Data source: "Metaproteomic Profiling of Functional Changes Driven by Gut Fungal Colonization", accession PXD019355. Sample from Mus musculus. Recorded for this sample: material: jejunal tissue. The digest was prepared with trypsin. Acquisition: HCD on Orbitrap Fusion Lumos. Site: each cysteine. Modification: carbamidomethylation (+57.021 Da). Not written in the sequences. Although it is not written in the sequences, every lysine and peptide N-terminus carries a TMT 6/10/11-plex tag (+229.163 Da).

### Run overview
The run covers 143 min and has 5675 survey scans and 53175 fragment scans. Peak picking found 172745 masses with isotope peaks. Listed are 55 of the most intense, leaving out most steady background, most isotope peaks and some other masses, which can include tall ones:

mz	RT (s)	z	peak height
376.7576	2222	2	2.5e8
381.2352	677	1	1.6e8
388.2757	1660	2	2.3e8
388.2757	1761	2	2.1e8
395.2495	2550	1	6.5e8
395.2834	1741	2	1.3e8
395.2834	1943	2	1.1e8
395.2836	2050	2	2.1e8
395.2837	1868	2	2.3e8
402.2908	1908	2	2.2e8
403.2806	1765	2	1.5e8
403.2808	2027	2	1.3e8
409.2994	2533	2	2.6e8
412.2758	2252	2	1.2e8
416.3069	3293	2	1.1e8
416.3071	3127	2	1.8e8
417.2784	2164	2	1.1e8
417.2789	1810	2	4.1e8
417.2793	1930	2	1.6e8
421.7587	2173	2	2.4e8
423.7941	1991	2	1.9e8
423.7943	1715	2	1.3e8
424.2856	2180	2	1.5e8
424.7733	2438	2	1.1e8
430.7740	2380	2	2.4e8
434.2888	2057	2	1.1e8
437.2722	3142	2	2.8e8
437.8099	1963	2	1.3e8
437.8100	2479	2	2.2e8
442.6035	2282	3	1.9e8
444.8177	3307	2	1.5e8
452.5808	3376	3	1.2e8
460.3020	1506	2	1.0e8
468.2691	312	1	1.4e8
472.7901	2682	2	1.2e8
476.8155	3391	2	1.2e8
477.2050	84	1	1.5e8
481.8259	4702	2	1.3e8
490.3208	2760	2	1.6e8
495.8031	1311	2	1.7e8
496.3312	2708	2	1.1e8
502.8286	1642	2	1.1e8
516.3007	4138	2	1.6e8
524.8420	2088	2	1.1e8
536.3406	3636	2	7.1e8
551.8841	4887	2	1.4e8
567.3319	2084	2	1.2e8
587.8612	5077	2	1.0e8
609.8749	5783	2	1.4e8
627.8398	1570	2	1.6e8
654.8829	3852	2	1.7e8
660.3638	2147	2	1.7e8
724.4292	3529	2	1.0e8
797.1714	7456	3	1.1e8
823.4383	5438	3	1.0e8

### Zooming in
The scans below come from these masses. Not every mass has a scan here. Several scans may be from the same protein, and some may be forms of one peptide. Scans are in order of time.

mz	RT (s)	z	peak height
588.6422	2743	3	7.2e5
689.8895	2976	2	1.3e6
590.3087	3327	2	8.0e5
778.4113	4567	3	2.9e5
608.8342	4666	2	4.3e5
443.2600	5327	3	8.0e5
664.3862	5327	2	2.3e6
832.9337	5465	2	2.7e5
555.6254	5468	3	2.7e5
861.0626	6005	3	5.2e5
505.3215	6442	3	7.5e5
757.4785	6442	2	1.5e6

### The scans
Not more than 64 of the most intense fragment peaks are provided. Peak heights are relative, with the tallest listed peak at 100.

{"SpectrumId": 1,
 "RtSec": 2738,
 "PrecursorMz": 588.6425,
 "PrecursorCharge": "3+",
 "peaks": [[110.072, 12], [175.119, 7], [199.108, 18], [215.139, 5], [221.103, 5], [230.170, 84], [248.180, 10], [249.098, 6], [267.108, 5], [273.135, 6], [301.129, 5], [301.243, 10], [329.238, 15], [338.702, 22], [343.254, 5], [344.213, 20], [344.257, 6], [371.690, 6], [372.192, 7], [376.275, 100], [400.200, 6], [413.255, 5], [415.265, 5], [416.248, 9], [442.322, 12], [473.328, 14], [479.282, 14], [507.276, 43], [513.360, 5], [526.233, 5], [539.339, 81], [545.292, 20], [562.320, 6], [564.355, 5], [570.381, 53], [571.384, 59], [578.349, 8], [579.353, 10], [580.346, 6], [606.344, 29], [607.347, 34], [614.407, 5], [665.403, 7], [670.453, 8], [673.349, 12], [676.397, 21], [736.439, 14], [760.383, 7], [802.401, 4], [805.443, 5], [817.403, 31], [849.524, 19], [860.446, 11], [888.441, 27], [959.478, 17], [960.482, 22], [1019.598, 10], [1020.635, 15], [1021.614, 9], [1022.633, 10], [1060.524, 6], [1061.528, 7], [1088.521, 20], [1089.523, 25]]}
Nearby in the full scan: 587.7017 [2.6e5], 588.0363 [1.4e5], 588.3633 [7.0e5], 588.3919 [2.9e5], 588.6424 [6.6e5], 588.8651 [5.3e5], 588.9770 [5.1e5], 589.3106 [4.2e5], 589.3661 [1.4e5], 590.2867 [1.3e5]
Sequence: WEQSGAAEHYK
Estimated confidence: 99%
Source protein: H-2 class I histocompatibility antigen, D-B alpha chain (H2-D1, P01899)
Peak identities: y1 (376.275) | y2 (539.339) | y3 (676.397) | y3++ (338.702) | y4 (805.443) | b1 (416.248) | b2 (545.292) | b3 (673.349) | b4 (760.383) | b5 (817.403) | b6 (888.441) | b7 (959.478) | b8 (1088.521) | a6 (860.446) | a8 (1060.524) | imm. H (110.072) | whole tag (230.170) | a8 isotope (1061.528) | b8 isotope (1089.523)
Apparently also in the isolation window: VLATSTK, charge 2, m/z 589.38; its peaks: b2 (442.322) | b3 (513.360) | y3 (564.355) | b4 (614.407) | y4 (665.403) | y5 (736.439) | y6 (849.524)

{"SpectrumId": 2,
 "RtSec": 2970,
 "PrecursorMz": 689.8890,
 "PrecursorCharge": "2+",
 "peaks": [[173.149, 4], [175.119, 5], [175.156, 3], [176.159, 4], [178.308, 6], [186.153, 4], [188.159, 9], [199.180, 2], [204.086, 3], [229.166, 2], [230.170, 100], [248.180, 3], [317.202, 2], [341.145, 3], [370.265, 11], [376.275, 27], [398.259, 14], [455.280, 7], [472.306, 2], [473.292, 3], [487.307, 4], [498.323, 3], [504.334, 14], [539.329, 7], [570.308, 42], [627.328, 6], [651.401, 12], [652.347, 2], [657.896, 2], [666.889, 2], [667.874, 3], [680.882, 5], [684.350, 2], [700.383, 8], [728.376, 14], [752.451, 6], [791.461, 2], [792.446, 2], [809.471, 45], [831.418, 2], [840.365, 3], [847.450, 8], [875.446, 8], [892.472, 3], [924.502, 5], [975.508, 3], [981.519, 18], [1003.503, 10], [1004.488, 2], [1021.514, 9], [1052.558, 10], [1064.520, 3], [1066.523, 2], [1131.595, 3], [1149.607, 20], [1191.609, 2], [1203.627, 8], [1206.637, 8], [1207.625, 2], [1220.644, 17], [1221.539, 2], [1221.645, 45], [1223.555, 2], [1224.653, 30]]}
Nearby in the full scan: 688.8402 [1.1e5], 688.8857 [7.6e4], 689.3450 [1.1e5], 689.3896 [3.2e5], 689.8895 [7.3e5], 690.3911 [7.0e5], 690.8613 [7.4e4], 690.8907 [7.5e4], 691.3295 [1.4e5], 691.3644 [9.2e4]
Sequence: PAGDGTFQK
Estimated confidence: 99%
Source protein: H-2 class I histocompatibility antigen, D-B alpha chain (H2-D1, P01899) (or a close relative)
Peak identities: y1 (376.275) | y2 (504.334) | y3 (651.401) | y4 (752.451) | y5 (809.471) | y6 (924.502) | y7 (981.519) | y8 (1052.558) | b2 (398.259) | b3 (455.280) | b4 (570.308) | b5 (627.328) | b6 (728.376) | b7 (875.446) | b8 (1003.503) | y2-NH3 (487.307) | y5-H2O (791.461) | y5-NH3 (792.446) | a2 (370.265) | a6 (700.383) | a7 (847.450) | a8 (975.508) | p-H2O++ (680.882) | whole tag (230.170)

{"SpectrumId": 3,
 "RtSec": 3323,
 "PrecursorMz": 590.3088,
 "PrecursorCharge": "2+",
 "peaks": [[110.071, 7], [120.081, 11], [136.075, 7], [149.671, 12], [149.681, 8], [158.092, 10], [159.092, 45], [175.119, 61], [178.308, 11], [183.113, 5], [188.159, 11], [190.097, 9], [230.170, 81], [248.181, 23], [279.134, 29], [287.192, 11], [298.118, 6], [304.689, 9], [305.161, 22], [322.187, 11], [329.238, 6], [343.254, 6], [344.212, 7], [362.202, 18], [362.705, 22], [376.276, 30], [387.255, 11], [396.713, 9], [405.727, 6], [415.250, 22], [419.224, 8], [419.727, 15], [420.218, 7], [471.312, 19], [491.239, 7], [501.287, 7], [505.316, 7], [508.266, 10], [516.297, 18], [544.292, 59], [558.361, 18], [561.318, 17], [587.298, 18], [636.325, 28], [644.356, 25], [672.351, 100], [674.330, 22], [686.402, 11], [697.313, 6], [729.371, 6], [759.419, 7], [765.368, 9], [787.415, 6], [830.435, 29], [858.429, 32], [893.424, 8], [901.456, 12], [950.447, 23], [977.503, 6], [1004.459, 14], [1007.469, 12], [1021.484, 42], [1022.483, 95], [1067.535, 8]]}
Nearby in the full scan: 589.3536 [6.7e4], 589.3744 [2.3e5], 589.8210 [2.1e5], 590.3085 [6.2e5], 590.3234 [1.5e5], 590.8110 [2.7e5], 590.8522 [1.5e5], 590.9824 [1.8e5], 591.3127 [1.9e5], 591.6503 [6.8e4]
Sequence: GQEQWFR
Estimated confidence: 99%
Source protein: H-2 class I histocompatibility antigen, D-B alpha chain (H2-D1, P01899) (or a close relative)
Peak identities: y1 (175.119) | y2 (322.187) | y3 (508.266) | y4 (636.325) | y5 (765.368) | y6 (893.424) | b1 (287.192) | b2 (415.250) | b3 (544.292) | b4 (672.351) | b5 (858.429) | y1-NH3 (158.092) | y2-NH3 (305.161) | y3-NH3 (491.239) | a2 (387.255) | a3 (516.297) | a4 (644.356) | a5 (830.435) | imm. F (120.081) | imm. W (159.092) | whole tag (230.170)

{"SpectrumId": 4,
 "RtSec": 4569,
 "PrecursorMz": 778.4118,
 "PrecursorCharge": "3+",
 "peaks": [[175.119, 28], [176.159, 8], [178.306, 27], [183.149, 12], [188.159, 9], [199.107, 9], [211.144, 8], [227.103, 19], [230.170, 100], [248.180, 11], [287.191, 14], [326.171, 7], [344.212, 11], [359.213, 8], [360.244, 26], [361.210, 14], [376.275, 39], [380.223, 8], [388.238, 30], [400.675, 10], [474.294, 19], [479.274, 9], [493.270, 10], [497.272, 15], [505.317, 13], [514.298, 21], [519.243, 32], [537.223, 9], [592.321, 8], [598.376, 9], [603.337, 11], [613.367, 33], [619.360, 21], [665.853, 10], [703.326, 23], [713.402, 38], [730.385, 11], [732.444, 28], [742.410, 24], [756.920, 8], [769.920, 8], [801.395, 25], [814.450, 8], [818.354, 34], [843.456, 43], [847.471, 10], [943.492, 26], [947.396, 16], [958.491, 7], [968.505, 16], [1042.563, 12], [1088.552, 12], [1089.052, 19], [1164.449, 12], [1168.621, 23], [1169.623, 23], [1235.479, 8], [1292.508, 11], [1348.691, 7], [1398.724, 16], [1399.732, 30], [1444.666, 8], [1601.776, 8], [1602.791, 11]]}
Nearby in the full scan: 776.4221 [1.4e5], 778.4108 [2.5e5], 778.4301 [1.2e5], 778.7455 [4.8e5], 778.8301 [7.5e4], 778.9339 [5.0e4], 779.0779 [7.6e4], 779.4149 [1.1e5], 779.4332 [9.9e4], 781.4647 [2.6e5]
Sequence: MIERPEPEFQDLNEK
Estimated confidence: 99%
Source protein: Programmed cell death protein 10 (Pdcd10, Q8VE70)
Peak identities: y1 (376.275) | y2 (505.317) | y3 (619.360) | y4 (732.444) | y5 (847.471) | y9 (1348.691) | b1 (361.210) | b2 (474.294) | b3 (603.337) | b4++ (380.223) | b6++ (493.270) | b11 (1601.776) | b11++ (801.395) | b4-NH3 (742.410) | b6-NH3 (968.505) | whole tag (230.170) | b11 isotope (1602.791)

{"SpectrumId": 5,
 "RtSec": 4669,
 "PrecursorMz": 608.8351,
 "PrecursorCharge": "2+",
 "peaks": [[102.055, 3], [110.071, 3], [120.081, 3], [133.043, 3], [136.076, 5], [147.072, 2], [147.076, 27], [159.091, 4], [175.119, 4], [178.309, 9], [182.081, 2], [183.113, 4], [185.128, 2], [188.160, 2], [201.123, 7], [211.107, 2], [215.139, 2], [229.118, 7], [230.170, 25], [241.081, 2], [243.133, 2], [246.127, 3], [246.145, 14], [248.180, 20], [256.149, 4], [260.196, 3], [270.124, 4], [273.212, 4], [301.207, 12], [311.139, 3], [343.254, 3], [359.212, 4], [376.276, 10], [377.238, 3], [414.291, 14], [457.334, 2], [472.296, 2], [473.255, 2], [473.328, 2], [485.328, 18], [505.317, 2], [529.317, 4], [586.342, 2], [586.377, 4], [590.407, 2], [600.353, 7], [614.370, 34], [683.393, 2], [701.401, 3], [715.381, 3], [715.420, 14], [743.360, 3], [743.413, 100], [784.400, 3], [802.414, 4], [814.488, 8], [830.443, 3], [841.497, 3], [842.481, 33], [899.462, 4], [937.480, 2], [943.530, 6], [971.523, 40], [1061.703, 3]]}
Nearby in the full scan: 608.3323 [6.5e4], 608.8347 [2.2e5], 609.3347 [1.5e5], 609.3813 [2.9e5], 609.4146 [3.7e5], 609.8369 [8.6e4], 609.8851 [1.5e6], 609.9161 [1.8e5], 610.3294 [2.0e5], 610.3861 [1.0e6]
Sequence: ALAEEVEVQ
Estimated confidence: 99%
Source protein: Cytochrome c1, heme protein, mitochondrial (Cyc1, Q9D0M3)
Peak identities: y1 (147.076) | y2 (246.145) | b1 (301.207) | b2 (414.291) | b3 (485.328) | b4 (614.370) | b5 (743.413) | b6 (842.481) | b7 (971.523) | y2-NH3 (229.118) | a1 (273.212) | a3 (457.334) | a4 (586.377) | a5 (715.420) | a6 (814.488) | a7 (943.530) | int. LA (185.128) | imm. E (102.055) | whole tag (230.170)

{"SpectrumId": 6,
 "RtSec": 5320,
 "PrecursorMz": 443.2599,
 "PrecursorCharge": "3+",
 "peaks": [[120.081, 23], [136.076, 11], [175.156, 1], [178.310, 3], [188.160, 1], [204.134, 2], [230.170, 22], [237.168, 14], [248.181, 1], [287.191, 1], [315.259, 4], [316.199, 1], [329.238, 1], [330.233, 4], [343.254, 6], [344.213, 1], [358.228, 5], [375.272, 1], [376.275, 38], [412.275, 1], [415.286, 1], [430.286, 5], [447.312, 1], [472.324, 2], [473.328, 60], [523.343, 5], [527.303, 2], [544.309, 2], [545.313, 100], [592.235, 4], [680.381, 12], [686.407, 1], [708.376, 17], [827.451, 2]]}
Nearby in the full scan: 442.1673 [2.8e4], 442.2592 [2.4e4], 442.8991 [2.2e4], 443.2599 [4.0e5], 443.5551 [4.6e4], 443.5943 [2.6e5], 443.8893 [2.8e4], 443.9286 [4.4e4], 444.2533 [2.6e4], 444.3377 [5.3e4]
Sequence: LSDYFPK
Estimated confidence: 99%
Source protein: Cytochrome c1, heme protein, mitochondrial (Cyc1, Q9D0M3)
Peak identities: y1 (376.275) | y2 (473.328) | y2++ (237.168) | b1 (343.254) | b2 (430.286) | b3 (545.313) | b4 (708.376) | b2-H2O (412.275) | b3-H2O (527.303) | a1 (315.259) | a4 (680.381) | imm. F (120.081) | imm. Y (136.076) | whole tag (230.170)

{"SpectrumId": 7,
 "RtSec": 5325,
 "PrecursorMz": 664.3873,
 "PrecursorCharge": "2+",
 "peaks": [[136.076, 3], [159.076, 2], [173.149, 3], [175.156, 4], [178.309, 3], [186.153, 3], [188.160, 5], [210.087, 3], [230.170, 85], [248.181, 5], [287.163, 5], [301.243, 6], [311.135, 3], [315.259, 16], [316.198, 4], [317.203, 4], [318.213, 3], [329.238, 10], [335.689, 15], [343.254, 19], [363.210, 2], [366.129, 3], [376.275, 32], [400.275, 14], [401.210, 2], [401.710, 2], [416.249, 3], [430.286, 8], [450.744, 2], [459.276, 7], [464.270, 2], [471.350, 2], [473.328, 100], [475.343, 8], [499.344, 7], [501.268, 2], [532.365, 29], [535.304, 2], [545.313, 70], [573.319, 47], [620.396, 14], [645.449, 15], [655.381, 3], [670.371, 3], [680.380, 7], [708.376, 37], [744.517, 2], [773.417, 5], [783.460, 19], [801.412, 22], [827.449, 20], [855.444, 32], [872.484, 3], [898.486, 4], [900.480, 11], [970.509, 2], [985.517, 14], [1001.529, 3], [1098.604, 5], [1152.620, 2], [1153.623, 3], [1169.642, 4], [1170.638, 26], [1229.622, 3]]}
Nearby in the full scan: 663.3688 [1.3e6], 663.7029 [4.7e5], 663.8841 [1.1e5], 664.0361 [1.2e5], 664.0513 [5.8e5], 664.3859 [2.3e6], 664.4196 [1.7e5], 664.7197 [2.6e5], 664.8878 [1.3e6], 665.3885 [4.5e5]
Same neutral mass as scan 6, at another charge and at about the same time. The peaks in common include scan 6's b1, b2, b3, b4, y1 and y2.
Sequence: LSDYFPK
Estimated confidence: 99%
Source protein: Cytochrome c1, heme protein, mitochondrial (Cyc1, Q9D0M3)
Peak identities: y1 (376.275) | y2 (473.328) | y3 (620.396) | y4 (783.460) | y5 (898.486) | y6 (985.517) | b1 (343.254) | b2 (430.286) | b3 (545.313) | b4 (708.376) | b5 (855.444) | a1 (315.259) | a4 (680.380) | a5 (827.449) | p-H2O++ (655.381) | int. SDY (366.129) | imm. Y (136.076) | whole tag (230.170)

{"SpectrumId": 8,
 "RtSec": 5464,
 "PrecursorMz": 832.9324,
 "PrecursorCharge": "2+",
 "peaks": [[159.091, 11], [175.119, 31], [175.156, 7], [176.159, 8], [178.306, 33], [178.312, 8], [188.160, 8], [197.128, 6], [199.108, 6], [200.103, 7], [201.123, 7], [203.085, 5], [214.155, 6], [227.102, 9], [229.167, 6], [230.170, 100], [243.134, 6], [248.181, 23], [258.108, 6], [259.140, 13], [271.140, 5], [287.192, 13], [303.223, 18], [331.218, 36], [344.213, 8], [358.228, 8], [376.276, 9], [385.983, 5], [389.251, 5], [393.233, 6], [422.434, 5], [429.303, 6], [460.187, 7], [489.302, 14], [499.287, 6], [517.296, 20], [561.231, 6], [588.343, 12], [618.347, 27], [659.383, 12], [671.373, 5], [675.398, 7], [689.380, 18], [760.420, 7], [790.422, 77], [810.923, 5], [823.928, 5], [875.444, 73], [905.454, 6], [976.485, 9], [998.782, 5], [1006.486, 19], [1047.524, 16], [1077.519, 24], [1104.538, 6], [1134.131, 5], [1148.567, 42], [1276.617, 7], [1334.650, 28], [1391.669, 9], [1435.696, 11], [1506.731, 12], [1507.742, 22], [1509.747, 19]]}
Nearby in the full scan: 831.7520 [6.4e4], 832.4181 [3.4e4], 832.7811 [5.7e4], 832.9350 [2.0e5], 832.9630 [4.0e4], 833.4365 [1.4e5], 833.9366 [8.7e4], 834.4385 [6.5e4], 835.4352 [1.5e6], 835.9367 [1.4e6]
Sequence: TWTAADMAAQITR
Estimated confidence: 99%
Source protein: H-2 class I histocompatibility antigen, D-B alpha chain (H2-D1, P01899) (or a close relative)
Peak identities: y1 (175.119) | y3 (389.251) | y5 (588.343) | y6 (659.383) | y7 (790.422) | y8 (905.454) | y9 (976.485) | y10 (1047.524) | y12 (1334.650) | b1 (331.218) | b2 (517.296) | b3 (618.347) | b4 (689.380) | b5 (760.420) | b6 (875.444) | b7 (1006.486) | b8 (1077.519) | b9 (1148.567) | b10 (1276.617) | y2-NH3 (259.140) | b2-H2O (499.287) | b4-H2O (671.373) | a1 (303.223) | a2 (489.302) | p-H2O++ (823.928) | int. AQ (200.103) | int. MA (203.085) | int. AAD (258.108) | int. AAQ (271.140) | imm. W (159.091) | whole tag (230.170)

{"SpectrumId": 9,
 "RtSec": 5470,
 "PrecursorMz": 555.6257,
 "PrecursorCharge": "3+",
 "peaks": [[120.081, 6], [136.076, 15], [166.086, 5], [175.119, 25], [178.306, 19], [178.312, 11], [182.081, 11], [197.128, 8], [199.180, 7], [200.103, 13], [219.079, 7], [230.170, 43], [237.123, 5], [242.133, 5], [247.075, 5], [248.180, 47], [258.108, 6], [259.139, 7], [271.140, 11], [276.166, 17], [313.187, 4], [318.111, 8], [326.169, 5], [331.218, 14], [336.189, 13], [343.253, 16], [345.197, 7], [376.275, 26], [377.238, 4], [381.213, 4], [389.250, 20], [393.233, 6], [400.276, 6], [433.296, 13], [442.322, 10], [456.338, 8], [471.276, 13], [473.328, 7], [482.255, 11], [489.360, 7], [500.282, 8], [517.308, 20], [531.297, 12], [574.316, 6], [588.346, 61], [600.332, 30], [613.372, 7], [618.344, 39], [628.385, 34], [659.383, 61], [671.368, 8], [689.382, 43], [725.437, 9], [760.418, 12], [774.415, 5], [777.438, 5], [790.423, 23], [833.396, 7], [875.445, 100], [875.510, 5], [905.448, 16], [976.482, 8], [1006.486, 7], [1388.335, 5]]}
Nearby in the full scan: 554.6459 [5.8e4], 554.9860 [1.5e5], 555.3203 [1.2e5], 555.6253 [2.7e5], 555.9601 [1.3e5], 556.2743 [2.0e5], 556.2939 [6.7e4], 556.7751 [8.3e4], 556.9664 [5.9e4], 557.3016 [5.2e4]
Same neutral mass as scan 8, at another charge and at about the same time. The peaks in common include scan 8's b7, y1, y3, y5, y6, y7, y8 and y9.
Sequence: TWTAADMAAQITR
Estimated confidence: 99%
Source protein: H-2 class I histocompatibility antigen, D-B alpha chain (H2-D1, P01899) (or a close relative)
Peak identities: y1 (175.119) | y2 (276.166) | y3 (389.250) | y4 (517.308) | y5 (588.346) | y6 (659.383) | y7 (790.423) | y8 (905.448) | y9 (976.482) | b1 (331.218) | b3 (618.344) | b4 (689.382) | b5 (760.418) | b6 (875.445) | b7 (1006.486) | y2-NH3 (259.139) | y4-NH3 (500.282) | b3-H2O (600.332) | b4-H2O (671.368) | int. AQ (200.103) | int. DM-CO (219.079) | int. DM (247.075) | int. AAD (258.108) | int. AAQ (271.140) | int. AQI (313.187) | int. ADM (318.111) | whole tag (230.170)

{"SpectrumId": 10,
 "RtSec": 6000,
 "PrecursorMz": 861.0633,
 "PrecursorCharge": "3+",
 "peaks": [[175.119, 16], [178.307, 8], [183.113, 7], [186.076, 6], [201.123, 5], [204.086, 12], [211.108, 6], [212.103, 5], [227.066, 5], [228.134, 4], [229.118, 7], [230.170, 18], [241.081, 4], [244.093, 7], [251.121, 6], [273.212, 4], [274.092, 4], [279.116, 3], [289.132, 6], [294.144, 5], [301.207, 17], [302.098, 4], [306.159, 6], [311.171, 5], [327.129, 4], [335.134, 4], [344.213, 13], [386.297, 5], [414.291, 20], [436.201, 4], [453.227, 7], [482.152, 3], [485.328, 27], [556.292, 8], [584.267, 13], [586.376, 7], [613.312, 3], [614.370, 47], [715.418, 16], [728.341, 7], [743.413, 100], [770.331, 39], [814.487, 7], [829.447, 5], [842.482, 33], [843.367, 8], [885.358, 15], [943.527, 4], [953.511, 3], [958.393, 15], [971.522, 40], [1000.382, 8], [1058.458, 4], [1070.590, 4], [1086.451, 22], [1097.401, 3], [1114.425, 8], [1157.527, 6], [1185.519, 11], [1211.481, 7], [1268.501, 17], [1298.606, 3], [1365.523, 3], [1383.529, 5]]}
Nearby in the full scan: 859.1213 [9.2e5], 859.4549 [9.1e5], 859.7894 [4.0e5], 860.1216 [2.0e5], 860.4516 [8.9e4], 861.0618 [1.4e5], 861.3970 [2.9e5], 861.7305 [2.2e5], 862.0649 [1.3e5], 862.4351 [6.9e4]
Against scan 5, the neutral mass is about 1364.51 Da heavier. Shared peaks include scan 5's b1, b2, b3, b4, b5, b6 and b7.
Sequence: ALAEEVEVQDGPNDDGEMFMR
Estimated confidence: 99%
Source protein: Cytochrome c1, heme protein, mitochondrial (Cyc1, Q9D0M3)
Peak identities: y1 (175.119) | y2 (306.159) | y3 (453.227) | y4 (584.267) | y6 (770.331) | y7 (885.358) | y8 (1000.382) | y9 (1114.425) | y10 (1211.481) | y11 (1268.501) | y12 (1383.529) | b1 (301.207) | b2 (414.291) | b3 (485.328) | b4 (614.370) | b5 (743.413) | b6 (842.482) | b7 (971.522) | b8 (1070.590) | y2-NH3 (289.132) | y3-NH3 (436.201) | y9-NH3 (1097.401) | y12-H2O (1365.523) | b7-H2O (953.511) | a1 (273.212) | a2 (386.297) | a4 (586.376) | a5 (715.418) | a6 (814.487) | a7 (943.527) | int. EV-CO (201.123) | int. EV-H2O (211.108) | int. PN (212.103) | int. VQ (228.134) | int. EV (229.118) | int. QD (244.093) | int. MF-CO (251.121) | int. MF (279.116) | int. DGE (302.098) | int. PND (327.129) | whole tag (230.170)

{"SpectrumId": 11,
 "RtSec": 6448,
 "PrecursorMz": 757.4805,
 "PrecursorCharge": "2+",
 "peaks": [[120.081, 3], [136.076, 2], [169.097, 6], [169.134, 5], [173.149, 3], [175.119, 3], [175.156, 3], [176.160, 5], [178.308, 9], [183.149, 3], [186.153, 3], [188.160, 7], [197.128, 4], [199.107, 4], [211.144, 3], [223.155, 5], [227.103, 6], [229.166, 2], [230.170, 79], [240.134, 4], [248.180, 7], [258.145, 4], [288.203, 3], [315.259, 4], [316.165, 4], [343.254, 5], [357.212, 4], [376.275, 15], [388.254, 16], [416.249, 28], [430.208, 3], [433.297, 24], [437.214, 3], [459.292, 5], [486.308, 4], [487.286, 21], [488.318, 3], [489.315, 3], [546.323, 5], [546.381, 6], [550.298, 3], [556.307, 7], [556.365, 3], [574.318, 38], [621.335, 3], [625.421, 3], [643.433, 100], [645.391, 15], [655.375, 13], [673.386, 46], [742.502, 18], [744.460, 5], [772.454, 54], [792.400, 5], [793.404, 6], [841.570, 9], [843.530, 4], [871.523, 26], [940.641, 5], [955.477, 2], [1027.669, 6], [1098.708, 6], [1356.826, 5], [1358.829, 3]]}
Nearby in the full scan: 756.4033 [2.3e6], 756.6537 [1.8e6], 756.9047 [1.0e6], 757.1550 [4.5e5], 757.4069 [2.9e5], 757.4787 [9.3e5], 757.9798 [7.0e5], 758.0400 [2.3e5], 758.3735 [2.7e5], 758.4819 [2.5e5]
Sequence: WASVVVPLGK
Estimated confidence: 99%
Source protein: H-2 class I histocompatibility antigen, D-B alpha chain (H2-D1, P01899) (or a close relative)
Peak identities: y1 (376.275) | y2 (433.297) | y3 (546.381) | y4 (643.433) | y5 (742.502) | y6 (841.570) | y7 (940.641) | y8 (1027.669) | y9 (1098.708) | b1 (416.249) | b2 (487.286) | b3 (574.318) | b4 (673.386) | b5 (772.454) | b6 (871.523) | y4-H2O (625.421) | b3-H2O (556.307) | b4-H2O (655.375) | a1 (388.254) | a2 (459.292) | a3 (546.323) | a4 (645.391) | a5 (744.460) | a6 (843.530) | int. VP-CO (169.134) | int. PL-CO (183.149) | int. VP (197.128) | int. PL (211.144) | int. ASV-H2O (240.134) | int. ASV (258.145) | int. ASVV (357.212) | whole tag (230.170)

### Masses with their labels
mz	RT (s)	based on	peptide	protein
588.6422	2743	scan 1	WEQSGAAEHYK	H2-D1
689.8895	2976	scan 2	PAGDGTFQK	H2-D1 (or a close relative)
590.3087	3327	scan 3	GQEQWFR	H2-D1 (or a close relative)
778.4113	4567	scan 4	MIERPEPEFQDLNEK	Pdcd10
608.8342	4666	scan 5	ALAEEVEVQ	Cyc1
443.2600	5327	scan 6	LSDYFPK	Cyc1
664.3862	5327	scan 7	LSDYFPK	Cyc1
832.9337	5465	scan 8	TWTAADMAAQITR	H2-D1 (or a close relative)
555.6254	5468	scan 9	TWTAADMAAQITR	H2-D1 (or a close relative)
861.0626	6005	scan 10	ALAEEVEVQDGPNDDGEMFMR	Cyc1
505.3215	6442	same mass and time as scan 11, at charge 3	WASVVVPLGK	H2-D1 (or a close relative)
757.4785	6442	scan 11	WASVVVPLGK	H2-D1 (or a close relative)

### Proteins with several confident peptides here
- Scans 1, 2, 3, 8, 9 and 11: 5 peptides of H-2 class I histocompatibility antigen, D-B alpha chain (H2-D1, P01899). These scans cover residues 93-99, 156-168, 171-181 and 259-277 of its 362 residues. 4 of the peptides could also come from a close relative.
- Scans 5, 6, 7 and 10: 3 peptides of Cytochrome c1, heme protein, mitochondrial (Cyc1, Q9D0M3). These scans cover residues 147-167 and 171-177 of its 325 residues.